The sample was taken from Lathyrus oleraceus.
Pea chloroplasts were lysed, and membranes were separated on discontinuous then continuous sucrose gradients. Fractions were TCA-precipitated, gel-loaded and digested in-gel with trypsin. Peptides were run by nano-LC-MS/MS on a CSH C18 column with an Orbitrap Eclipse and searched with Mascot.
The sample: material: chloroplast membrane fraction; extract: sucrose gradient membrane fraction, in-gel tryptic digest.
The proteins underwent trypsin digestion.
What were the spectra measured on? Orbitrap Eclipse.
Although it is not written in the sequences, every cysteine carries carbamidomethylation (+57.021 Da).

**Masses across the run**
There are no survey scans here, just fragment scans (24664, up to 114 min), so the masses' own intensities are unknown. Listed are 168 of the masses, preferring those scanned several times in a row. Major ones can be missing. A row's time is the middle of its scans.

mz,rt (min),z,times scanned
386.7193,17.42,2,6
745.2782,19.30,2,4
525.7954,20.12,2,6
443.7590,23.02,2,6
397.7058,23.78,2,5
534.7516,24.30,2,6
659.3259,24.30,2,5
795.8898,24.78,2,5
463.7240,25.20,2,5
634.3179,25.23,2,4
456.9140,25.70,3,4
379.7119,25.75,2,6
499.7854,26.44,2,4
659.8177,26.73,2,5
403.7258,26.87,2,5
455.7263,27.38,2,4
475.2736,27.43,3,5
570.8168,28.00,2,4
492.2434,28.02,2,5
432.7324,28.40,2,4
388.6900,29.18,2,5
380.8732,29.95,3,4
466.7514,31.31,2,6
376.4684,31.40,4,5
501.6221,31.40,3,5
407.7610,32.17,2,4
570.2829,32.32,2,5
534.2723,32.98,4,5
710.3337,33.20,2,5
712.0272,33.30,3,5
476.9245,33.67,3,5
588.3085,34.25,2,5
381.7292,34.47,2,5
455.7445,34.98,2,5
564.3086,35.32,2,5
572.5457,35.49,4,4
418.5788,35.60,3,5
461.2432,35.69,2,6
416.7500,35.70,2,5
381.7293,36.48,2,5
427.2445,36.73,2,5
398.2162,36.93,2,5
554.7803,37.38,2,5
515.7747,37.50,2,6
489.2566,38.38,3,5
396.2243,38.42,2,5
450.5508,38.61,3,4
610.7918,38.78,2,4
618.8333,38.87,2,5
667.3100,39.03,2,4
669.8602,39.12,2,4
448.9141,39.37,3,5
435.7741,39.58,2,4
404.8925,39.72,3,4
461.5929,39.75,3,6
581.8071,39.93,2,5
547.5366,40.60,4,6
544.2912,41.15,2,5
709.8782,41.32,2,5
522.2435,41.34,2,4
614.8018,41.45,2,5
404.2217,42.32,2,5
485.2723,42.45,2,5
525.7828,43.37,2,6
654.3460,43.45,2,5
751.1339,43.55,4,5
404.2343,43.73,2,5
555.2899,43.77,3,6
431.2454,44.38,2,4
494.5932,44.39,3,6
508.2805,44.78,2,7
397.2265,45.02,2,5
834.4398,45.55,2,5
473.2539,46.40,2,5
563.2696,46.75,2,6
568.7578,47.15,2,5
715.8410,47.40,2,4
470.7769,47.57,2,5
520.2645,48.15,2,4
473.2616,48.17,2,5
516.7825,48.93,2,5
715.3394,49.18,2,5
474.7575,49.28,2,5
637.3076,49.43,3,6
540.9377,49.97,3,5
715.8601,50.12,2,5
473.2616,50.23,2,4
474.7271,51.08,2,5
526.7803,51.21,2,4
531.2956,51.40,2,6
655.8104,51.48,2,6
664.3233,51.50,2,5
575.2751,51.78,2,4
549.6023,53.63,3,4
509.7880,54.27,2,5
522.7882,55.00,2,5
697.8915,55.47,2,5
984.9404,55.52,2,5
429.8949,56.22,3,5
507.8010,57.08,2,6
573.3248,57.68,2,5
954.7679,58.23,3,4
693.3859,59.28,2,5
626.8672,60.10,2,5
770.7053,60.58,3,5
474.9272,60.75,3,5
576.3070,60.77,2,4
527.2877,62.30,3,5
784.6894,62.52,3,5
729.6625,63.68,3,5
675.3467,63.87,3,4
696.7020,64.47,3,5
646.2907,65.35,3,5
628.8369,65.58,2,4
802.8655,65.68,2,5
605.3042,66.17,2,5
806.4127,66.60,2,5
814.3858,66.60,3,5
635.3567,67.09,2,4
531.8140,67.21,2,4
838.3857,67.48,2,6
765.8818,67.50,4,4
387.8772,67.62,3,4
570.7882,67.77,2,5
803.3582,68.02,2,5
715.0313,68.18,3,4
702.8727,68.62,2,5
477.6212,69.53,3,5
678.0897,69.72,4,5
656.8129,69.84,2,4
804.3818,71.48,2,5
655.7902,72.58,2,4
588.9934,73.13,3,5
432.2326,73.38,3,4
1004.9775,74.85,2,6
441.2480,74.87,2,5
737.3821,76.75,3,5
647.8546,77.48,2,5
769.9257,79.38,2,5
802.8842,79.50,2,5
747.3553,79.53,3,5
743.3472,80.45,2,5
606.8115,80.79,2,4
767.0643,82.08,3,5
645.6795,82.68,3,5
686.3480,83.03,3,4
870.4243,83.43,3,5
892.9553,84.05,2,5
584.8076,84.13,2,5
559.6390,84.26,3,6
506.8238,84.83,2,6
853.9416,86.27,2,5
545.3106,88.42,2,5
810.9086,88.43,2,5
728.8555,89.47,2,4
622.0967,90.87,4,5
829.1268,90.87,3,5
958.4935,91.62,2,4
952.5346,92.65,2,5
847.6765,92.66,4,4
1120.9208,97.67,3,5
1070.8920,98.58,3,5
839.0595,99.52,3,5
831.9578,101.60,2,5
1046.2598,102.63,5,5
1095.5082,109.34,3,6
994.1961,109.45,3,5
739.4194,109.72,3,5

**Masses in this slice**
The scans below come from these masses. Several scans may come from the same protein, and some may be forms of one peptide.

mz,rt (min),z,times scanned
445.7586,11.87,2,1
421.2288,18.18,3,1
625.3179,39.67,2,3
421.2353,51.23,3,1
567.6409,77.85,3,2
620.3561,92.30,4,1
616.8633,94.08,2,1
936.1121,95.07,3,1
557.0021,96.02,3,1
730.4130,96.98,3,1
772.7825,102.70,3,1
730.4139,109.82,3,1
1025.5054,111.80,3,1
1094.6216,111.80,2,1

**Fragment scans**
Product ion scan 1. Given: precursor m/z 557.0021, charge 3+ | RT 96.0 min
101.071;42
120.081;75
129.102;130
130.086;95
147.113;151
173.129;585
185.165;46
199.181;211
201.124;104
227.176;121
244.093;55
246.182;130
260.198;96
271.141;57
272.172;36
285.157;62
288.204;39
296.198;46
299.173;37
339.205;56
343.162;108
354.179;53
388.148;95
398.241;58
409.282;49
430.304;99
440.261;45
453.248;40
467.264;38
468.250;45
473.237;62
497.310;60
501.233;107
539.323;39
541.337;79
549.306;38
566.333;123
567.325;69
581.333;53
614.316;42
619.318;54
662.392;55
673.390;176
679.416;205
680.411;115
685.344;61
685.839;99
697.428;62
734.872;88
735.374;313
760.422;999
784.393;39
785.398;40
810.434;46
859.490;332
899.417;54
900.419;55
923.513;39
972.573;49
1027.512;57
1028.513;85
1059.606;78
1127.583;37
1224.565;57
Putative peptide: LLVNGLSLVSDQGLIK (99%)
Protein: phytol kinase (KIW84_064728, A0A9D4WB25)
Fragment assignments:
y7 760.422
internal-LS-CO 173.129
y8 859.490
a2 199.181
b7-H2O 679.416
y6 673.390
y1 147.113
y1-H2O 129.102
b2 227.176
internal-LS 201.124
y4 430.304
y2 260.198
y1-NH3 130.086
internal-SDQG 388.148
y5-NH3 541.337
y10 1059.606
internal-NGL 285.157
b7 697.428
b5 497.310
internal-VNG 271.141
internal-DQ 244.093
y9 972.573
Imm-Q 101.071
internal-QGL 299.173

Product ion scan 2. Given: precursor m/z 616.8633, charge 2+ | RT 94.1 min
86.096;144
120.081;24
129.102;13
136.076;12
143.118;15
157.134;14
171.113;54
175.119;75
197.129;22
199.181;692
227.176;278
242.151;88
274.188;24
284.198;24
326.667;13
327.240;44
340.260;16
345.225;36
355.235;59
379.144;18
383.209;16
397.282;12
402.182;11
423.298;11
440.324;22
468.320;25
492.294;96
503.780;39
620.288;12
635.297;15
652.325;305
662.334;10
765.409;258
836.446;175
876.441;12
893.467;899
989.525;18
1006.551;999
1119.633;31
Putative peptide: LILGALCFAVR (99%)
Protein: Protein RETICULATA-RELATED 4 (KIW84_073881, A0A9D4VSL0)
Fragment assignments:
y9 1006.551
y8 893.467
a2 199.181
y5 652.325
b2 227.176
y6 765.409
y7 836.446
Imm-L/I 86.096
y4 492.294
internal-LGA 242.151
y1 175.119
internal-ILGA 355.235
internal-LG 171.113
y9++ 503.780
y3 345.225
y10 1119.633
b5 468.320
y2 274.188
Imm-F 120.081
internal-ILG 284.198
a5 440.324
internal-CFA 379.144
y9-NH3 989.525
y6++ 383.209
b3 340.260
y5-NH3 635.297
internal-LG-CO 143.118
y5++ 326.667
b4 397.282
y8-NH3 876.441
internal-GALC 402.182

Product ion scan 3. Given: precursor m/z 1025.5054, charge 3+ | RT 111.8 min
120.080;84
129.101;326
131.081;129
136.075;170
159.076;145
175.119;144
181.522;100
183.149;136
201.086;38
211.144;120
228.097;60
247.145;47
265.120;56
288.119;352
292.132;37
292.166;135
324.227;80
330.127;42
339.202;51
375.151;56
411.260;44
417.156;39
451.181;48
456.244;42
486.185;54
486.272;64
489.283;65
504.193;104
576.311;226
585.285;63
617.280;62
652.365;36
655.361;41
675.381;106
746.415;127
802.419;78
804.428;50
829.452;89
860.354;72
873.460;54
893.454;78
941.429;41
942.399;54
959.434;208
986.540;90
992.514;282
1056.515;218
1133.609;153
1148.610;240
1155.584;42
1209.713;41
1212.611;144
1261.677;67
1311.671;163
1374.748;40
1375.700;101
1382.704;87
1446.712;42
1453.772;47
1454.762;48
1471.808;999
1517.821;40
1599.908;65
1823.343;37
Putative peptide: SSAEEIENVPILSTSAAYGVYM[Oxidation]AVSSNLR (99%)
Protein: Protein RETICULATA-RELATED 4 (KIW84_073881, A0A9D4VSL0)
Fragment assignments:
internal-SAE 288.119
y9-CH4SO 992.514
y11-CH4SO 1148.610
y5 576.311
y9 1056.515
b9 959.434
Imm-Y 136.075
y12-CH4SO 1311.671
y1 175.119
y11 1212.611
y7 746.415
y6 675.381
b5 504.193
y8-CH4SO 829.452
y13-CH4SO 1382.704
internal-PIL 324.227
y8 893.454
b8 860.354
y4 489.283
b6 617.280
b3-H2O 228.097
b4 375.151
b5-H2O 486.185
b9-NH3 942.399
internal-PILS 411.260
y10 1155.584
internal-IENV 456.244
y13 1446.712
internal-AEE 330.127
b9-H2O 941.429
internal-AYG 292.132

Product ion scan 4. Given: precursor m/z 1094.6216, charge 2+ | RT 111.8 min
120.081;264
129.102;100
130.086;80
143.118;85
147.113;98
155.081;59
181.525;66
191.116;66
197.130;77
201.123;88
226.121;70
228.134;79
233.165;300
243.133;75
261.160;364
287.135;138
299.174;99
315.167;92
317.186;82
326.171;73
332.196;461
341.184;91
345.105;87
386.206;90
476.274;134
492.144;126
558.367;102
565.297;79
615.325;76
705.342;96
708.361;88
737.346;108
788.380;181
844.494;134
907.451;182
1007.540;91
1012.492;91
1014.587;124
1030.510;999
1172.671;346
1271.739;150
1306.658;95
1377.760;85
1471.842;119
Putative peptide: LFAVGTGASLVGTAVTNALINAK (90%)
Protein: Protein RETICULATA-RELATED 4 (KIW84_073881, A0A9D4VSL0)
Fragment assignments:
b3 332.196
b2 261.160
y12 1172.671
a2 233.165
Imm-F 120.081
y13 1271.739
internal-TNA 287.135
y8 844.494
y10 1014.587
y15 1471.842
y5 558.367
y1-H2O 129.102
internal-NAL 299.174
y1 147.113
y3-NH3 315.167
internal-AVTN 386.206
y2-NH3 201.123
y1-NH3 130.086
internal-IN 228.134

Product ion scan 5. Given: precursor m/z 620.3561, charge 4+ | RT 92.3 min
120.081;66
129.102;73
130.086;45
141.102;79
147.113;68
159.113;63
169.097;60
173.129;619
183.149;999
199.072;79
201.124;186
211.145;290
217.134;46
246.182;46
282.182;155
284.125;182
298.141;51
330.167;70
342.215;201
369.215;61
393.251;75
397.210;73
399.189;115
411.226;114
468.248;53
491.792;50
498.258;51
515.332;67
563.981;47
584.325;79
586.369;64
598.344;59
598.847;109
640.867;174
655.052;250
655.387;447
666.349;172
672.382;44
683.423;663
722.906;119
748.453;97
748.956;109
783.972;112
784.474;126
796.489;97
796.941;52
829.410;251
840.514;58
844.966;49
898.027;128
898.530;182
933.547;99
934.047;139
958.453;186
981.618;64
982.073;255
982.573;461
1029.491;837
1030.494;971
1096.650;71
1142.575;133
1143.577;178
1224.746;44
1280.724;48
Putative peptide: SLESVPADLASAIKDGKIPAAVVAR (99%)
Protein: Protein RETICULATA-RELATED 4 (KIW84_073881, A0A9D4VSL0)
Fragment assignments:
y7 683.423
a2 173.129
y20++ M+1 982.573
y20+++ M+1 655.387
y20++ 982.073
y20+++ 655.052
y7++ 342.215
b2 201.124
internal-PAD 284.125
y18++ M+1 898.530
b7-H2O 666.349
internal-IPA 282.182
y19++ M+1 934.047
y18++ 898.027
y16++ M+1 784.474
b4-H2O 399.189
y16++ 783.972
y15++ M+1 748.956
y19++ 933.547
y15++ 748.453
internal-PADL 397.210
y11 1096.650
b3 330.167
y5 515.332
y6 586.369
y10 981.618
y17++ 840.514
internal-PADLA 468.248
b5-H2O 498.258
y12 1224.746

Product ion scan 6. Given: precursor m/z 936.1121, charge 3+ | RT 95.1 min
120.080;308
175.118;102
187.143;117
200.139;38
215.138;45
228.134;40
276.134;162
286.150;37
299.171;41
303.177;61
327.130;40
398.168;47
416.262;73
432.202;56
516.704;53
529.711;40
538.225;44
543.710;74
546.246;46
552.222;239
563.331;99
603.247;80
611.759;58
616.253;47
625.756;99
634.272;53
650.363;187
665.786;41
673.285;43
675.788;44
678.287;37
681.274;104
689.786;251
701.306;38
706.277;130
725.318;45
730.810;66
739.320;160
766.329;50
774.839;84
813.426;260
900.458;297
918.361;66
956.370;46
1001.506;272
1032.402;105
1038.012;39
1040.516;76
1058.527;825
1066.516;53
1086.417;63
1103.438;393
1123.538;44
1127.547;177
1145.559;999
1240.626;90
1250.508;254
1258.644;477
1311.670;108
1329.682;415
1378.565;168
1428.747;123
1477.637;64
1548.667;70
Putative peptide: FFHNCPDNAFQVALSGTSYSFLQR (90%)
Protein: Protein RETICULATA-RELATED 4 (KIW84_073881, A0A9D4VSL0)
Fragment assignments:
y10 1145.559
y9 1058.527
y11 1258.644
y12 1329.682
b9 1103.438
Imm-F 120.080
y7 900.458
y8 1001.506
y6 813.426
b10 1250.508
b11++ 689.786
b9++ 552.222
y5 650.363
y10-H2O 1127.547
b11 1378.565
internal-FQ 276.134
b12++ 739.320
b5 706.277
y13 1428.747
y12-H2O 1311.670
b8 1032.402
b11-NH3++ 681.274
y1 175.118
y4 563.331
b10++ 625.756
y11-H2O 1240.626
b13++ 774.839
y9-H2O 1040.516
b9-NH3++ 543.710
y3 416.262
b13 1548.667
b12-NH3++ 730.810
b7 918.361
b12 1477.637
b9-NH3 1086.417
y2 303.177
b3 432.202
b8++ 516.704
b13-NH3++ 766.329
internal-PDNA 398.168
b4 546.246
internal-QVA 299.171
internal-QV 228.134
internal-PDN 327.130
internal-QV-CO 200.139
y2-NH3 286.150
a5 678.287

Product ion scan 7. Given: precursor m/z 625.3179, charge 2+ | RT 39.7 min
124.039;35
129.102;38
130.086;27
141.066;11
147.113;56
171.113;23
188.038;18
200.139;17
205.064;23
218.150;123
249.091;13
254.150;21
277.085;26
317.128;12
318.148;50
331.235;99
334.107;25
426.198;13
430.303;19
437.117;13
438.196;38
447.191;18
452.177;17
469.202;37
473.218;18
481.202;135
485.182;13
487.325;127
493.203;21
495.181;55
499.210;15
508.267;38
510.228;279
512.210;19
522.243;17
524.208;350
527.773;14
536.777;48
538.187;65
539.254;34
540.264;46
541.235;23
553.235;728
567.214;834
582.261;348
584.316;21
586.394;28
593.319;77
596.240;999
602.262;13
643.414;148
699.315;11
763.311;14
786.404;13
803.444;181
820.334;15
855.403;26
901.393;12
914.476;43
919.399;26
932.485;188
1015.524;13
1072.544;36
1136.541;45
Putative peptide: LGM[Oxidation]ECGVGVIAK (99%)
Protein: Protein RETICULATA-RELATED 4 (KIW84_073881, A0A9D4VSL0)
Fragment assignments:
y9 932.485
y8 803.444
y7 643.414
y5 487.325
y2 218.150
y3 331.235
parent-CH4SO++ 593.319
y1 147.113
b3 318.148
y10++ 540.264
y11 1136.541
y9-H2O 914.476
y1-H2O 129.102
y10-CH4SO++ 508.267
y11-CH4SO 1072.544
y6 586.394
y1-NH3 130.086
b9 919.399
b9-CH4SO 855.403
internal-GM[Oxidation]E 334.107
b2 171.113
b3-CH4SO 254.150
y4 430.303
b4 447.191
y2-H2O 200.139
b8 820.334
b7 763.311
internal-M[Oxidation]EC 437.117
y10-CH4SO 1015.524
b9-H2O 901.393
internal-CGV 317.128
b7-CH4SO 699.315

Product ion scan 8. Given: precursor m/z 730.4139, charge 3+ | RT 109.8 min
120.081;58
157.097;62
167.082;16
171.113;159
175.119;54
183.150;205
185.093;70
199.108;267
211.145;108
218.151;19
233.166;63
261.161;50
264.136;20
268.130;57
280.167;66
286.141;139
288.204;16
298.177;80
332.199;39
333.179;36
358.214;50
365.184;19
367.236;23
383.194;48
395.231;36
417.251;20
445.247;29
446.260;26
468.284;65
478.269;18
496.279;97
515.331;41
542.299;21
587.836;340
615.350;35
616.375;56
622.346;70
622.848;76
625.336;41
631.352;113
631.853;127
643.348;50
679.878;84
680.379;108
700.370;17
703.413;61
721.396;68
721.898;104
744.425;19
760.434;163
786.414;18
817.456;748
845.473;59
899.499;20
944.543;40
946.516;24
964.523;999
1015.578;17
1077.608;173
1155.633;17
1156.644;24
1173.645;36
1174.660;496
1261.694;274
Relative to scan 4, the neutral mass is about 0.99 Da heavier. Recurring here: scan 4's b2 and b3. Shifted by that mass: scan 4's y8 to 845.473, y10 to 1015.578, y12 to 1173.645.
Putative peptide: LFAVGTGASLVGTAVTNALIN[Deamidated]AK (85%)
Protein: Protein RETICULATA-RELATED 4 (KIW84_073881, A0A9D4VSL0)
Fragment assignments:
b13 1174.660
a2 233.166
y8 845.473
Imm-F 120.081
b2 261.161
y9 944.543
b3 332.199
y12 1173.645
y3 333.179
y4 446.260
b13-H2O 1156.644
b10-H2O 899.499
y7 744.425
y2 218.151
b9-H2O 786.414
y10 1015.578
y12-H2O 1155.633

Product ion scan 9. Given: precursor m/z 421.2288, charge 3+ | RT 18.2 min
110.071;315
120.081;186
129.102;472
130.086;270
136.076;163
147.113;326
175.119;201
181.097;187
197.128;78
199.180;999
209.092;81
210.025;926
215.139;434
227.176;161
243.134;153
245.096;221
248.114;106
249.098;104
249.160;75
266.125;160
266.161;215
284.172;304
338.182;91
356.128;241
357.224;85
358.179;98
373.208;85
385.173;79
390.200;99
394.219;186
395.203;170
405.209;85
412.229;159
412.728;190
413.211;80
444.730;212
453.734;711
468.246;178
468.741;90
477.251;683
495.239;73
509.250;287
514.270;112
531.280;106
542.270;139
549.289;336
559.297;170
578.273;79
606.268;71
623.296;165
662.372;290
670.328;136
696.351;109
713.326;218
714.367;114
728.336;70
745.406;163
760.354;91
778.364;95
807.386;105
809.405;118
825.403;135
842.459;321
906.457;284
Putative peptide: LLEPM[Oxidation]LHQHK (99%)
Protein: Protein RETICULATA-RELATED 4 (KIW84_073881, A0A9D4VSL0)
Fragment assignments:
a2 199.180
y7++ 453.734
y1-H2O 129.102
y4 549.289
y1 147.113
y7-CH4SO 842.459
Imm-H 110.071
y2 284.172
y5 662.372
y8-H2O++ 509.250
y7 906.457
y1-NH3 130.086
y2-H2O 266.161
y3-H2O 394.219
y3-NH3 395.203
internal-PM[Oxidation]LHQ 623.296
y6-CH4SO 745.406
b2 227.176
y3 412.229
y6 809.405
y4-H2O 531.280
internal-PM[Oxidation]L 358.179
internal-PM[Oxidation]LHQH 760.354
y6-CH4SO++ 373.208
y6++ 405.209
internal-PM[Oxidation]LH 495.239

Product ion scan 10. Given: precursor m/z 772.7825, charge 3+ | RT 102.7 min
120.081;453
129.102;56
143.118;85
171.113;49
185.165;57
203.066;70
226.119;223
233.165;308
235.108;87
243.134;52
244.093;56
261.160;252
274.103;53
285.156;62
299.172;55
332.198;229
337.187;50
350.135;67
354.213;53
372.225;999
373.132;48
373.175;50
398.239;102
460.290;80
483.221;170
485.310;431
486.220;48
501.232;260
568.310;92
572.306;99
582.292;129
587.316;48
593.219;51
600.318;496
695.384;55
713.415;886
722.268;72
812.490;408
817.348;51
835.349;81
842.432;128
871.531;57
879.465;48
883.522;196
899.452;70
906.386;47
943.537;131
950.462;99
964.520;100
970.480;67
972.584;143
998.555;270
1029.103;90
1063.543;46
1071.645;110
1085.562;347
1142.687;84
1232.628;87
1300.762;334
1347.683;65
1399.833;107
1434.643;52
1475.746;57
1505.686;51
Compared with scan 4, the neutral mass is about 128.10 Da heavier. The peaks in common include scan 4's b2 and b3. Shifted by that mass: scan 4's y8 to 972.584 (y9 here), y10 to 1142.687 (y11 here), y12 to 1300.762 (y13 here), y13 to 1399.833 (y14 here).
Putative peptide: LFAVGTGASLVGTAVTNALINAKK (90%)
Protein: Protein RETICULATA-RELATED 4 (KIW84_073881, A0A9D4VSL0)
Fragment assignments:
Imm-F 120.081
y13 1300.762
a2 233.165
b11-H2O 998.555
b2 261.160
b3 332.198
y9 972.584
y20++ 943.537
y10 1071.645
y14 1399.833
y11 1142.687
y4 460.290
y8 871.531
y1-H2O 129.102
internal-NAL 299.172
Likely interfering peptide: SDLGGAVIEGADFSDAVLDLPQK (3+, m/z 773.06): b2 203.066, y3 372.225, b4 373.175, y4 485.310, b6 501.232, y6 713.415, y7 812.490, y8 883.522, b10 899.452, b11 970.480, y12 1347.683, b15 1434.643, y14 1475.746, b16 1505.686

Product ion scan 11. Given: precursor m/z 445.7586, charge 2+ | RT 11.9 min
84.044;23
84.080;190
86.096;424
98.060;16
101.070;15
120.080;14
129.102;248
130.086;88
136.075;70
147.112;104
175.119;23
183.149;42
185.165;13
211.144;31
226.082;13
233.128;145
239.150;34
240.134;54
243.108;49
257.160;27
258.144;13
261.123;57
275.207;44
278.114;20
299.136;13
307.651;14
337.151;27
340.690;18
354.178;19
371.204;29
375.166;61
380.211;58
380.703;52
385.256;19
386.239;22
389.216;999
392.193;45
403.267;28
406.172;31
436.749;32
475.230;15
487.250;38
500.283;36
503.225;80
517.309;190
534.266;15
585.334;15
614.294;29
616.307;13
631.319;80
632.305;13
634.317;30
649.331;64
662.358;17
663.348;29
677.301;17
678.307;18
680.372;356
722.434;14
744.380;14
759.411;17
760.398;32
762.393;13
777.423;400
Putative peptide: IPYNQKK (99%)
Protein: phytol kinase (KIW84_064728, A0A9D4WB25)
Fragment assignments:
y6++ 389.216
Imm-L/I 86.096
y6 777.423
y5 680.372
y1-H2O 129.102
y4 517.309
Imm-K-NH3 84.080
internal-PY-CO 233.128
y1 147.112
y1-NH3 130.086
internal-PYNQK 631.319
internal-PYNQ 503.225
Imm-Y 136.075
internal-PYN 375.166
internal-PY 261.123
y6-NH3++ 380.703
internal-NQ 243.108
y2 275.207
a2 183.149
y4-NH3 500.283
parent-H2O++ 436.749
y6-NH3 760.398
b2 211.144
internal-YNQ 406.172
internal-NQK 371.204
y5-NH3 663.348
y3 403.267
internal-QK 257.160
Imm-Q-NH3 84.044
y3-NH3 386.239
internal-YN 278.114
y3-H2O 385.256
y5++ 340.690
Imm-Q 101.070
internal-YNQK 534.266
b5 616.307

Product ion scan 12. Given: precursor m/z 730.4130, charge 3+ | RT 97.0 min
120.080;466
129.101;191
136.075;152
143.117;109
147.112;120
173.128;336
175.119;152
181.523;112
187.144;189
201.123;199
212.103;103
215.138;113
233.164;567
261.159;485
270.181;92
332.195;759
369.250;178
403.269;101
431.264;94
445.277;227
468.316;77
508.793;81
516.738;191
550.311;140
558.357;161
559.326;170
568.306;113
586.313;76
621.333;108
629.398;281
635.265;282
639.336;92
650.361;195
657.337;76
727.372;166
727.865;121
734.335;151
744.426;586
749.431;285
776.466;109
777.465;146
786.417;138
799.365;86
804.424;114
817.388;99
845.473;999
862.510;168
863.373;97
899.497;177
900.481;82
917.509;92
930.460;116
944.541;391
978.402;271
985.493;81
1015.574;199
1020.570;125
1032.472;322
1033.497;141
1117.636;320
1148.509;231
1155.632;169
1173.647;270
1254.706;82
The same precursor as scan 8, but 13 min earlier. A modification may sit on another residue here, which would move the fragments between the two sites. The peaks in common include scan 8's b2, b3, y7, y8, y9, y10 and y12.
Putative peptide: LFAVGTGASLVGTAVTN[Deamidated]ALINAK (99%)
Protein: Protein RETICULATA-RELATED 4 (KIW84_073881, A0A9D4VSL0)
Fragment assignments:
y8 845.473
b3 332.195
y7 744.426
a2 233.164
b2 261.159
Imm-F 120.080
y9 944.541
y6 629.398
y12 1173.647
y4 445.277
y2-NH3 201.123
y10 1015.574
y1-H2O 129.101
b10-H2O 899.497
y12-H2O 1155.632
y5 558.357
b9-H2O 786.417
y1 147.112
b9 804.424
a4 403.269
b4 431.264
internal-LVG 270.181
b10 917.509
y13-H2O 1254.706

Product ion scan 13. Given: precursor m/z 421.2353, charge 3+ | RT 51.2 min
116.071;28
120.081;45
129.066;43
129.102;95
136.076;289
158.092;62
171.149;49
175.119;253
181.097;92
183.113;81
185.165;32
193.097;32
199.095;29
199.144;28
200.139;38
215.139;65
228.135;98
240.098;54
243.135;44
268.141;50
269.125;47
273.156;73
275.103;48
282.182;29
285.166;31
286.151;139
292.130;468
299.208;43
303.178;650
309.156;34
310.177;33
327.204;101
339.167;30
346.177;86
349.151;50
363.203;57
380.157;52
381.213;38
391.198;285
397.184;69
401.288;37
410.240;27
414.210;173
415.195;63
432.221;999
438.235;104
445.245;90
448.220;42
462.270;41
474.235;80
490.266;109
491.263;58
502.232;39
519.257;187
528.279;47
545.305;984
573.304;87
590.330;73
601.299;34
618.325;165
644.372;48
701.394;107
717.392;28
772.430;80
Putative peptide: YQVVAGVIEQR (99%)
Protein: Protein RETICULATA-RELATED 4 (KIW84_073881, A0A9D4VSL0)
Fragment assignments:
y3 432.221
y4 545.305
y2 303.178
b2 292.130
Imm-Y 136.076
b3 391.198
y1 175.119
y3-H2O 414.210
b6 618.325
y2-NH3 286.151
b4 490.266
y6 701.394
internal-QVV 327.204
internal-QV 228.135
y7 772.430
a6 590.330
y4++ 273.156
internal-IE-CO 215.139
y3-NH3 415.195
y1-NH3 158.092
a3 363.203
internal-VV-CO 171.149
b2-NH3 275.103
y5 644.372
y4-NH3 528.279
internal-IE 243.135
internal-AG 129.066
a4 462.270
internal-QV-CO 200.139
b6-NH3 601.299
y2-H2O 285.166
b7 717.392
internal-VV 199.144

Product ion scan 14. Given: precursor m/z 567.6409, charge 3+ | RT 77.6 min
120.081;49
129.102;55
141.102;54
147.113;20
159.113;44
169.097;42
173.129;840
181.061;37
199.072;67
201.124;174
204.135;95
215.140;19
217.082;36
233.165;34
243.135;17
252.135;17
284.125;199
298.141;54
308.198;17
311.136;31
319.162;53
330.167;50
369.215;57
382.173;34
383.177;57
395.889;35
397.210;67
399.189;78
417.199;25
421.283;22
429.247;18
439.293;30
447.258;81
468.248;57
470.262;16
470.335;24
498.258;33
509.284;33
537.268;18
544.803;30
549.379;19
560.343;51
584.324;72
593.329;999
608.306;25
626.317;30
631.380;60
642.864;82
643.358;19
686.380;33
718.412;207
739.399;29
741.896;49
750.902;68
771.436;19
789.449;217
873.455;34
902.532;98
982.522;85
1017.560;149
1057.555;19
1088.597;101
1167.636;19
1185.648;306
Against scan 5, this peptide measures about 777.49 Da lighter. Recurring here: that scan's b2 and b3. Moved by the same mass, divided by the ion's charge: scan 5's y11 to 319.162 (y3 here), y12 to 447.258 (y4 here), y18++ to 509.284 (y10++ here), y19++ to 544.803 (y11++ here), y20++ to 593.329 (y12++ here).
Putative peptide: SLESVPADLASAIKDGK (99%)
Protein: Protein RETICULATA-RELATED 4 (KIW84_073881, A0A9D4VSL0)
Fragment assignments:
y12++ 593.329
a2 173.129
y12 1185.648
y8 789.449
y7 718.412
internal-PAD 284.125
b2 201.124
y10 1017.560
y11 1088.597
y9 902.532
y2 204.135
y13++ 642.864
y4 447.258
b4-H2O 399.189
y12-H2O++ 584.324
y15++ 750.902
internal-PADL 397.210
internal-ES-H2O 199.072
y6 631.380
internal-PADLA 468.248
y1-H2O 129.102
internal-PA-CO 141.102
y3 319.162
y5 560.343
b3 330.167
y15-H2O++ 741.896
internal-PA 169.097
internal-ES 217.082
b5-H2O 498.258
y10++ 509.284
y14++ 686.380
y11++ 544.803
b4 417.199
y1 147.113
y8-H2O 771.436
internal-LE-CO 215.140
y12-H2O 1167.636
y4-H2O 429.247
internal-LE 243.135

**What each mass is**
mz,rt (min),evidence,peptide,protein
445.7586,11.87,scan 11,IPYNQKK,phytol kinase (A0A9D4WB25)
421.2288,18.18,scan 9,LLEPM[Oxidation]LHQHK,Protein RETICULATA-RELATED 4 (A0A9D4VSL0)
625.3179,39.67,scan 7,LGM[Oxidation]ECGVGVIAK,Protein RETICULATA-RELATED 4 (A0A9D4VSL0)
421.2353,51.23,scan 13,YQVVAGVIEQR,Protein RETICULATA-RELATED 4 (A0A9D4VSL0)
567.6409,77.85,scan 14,SLESVPADLASAIKDGK,Protein RETICULATA-RELATED 4 (A0A9D4VSL0)
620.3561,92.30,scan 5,SLESVPADLASAIKDGKIPAAVVAR,Protein RETICULATA-RELATED 4 (A0A9D4VSL0)
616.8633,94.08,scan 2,LILGALCFAVR,Protein RETICULATA-RELATED 4 (A0A9D4VSL0)
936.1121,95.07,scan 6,FFHNCPDNAFQVALSGTSYSFLQR,Protein RETICULATA-RELATED 4 (A0A9D4VSL0)
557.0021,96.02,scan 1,LLVNGLSLVSDQGLIK,phytol kinase (A0A9D4WB25)
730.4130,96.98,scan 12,LFAVGTGASLVGTAVTN[Deamidated]ALINAK,Protein RETICULATA-RELATED 4 (A0A9D4VSL0)
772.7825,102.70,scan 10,LFAVGTGASLVGTAVTNALINAKK,Protein RETICULATA-RELATED 4 (A0A9D4VSL0)
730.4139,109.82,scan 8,LFAVGTGASLVGTAVTNALIN[Deamidated]AK,Protein RETICULATA-RELATED 4 (A0A9D4VSL0)
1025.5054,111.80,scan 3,SSAEEIENVPILSTSAAYGVYM[Oxidation]AVSSNLR,Protein RETICULATA-RELATED 4 (A0A9D4VSL0)
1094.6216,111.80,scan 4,LFAVGTGASLVGTAVTNALINAK,Protein RETICULATA-RELATED 4 (A0A9D4VSL0)

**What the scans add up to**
- Scans 1 and 11: 2 peptides of phytol kinase (KIW84_064728, A0A9D4WB25). These scans cover residues 146-161 and 223-229 of its 308 residues.
- Scans 2, 3, 4, 5, 6, 7, 8, 9, 10, 12, 13 and 14: 10 peptides of Protein RETICULATA-RELATED 4 (KIW84_073881, A0A9D4VSL0). These scans cover residues 114-138, 171-182, 239-262, 273-296 and 301-361 of its 382 residues.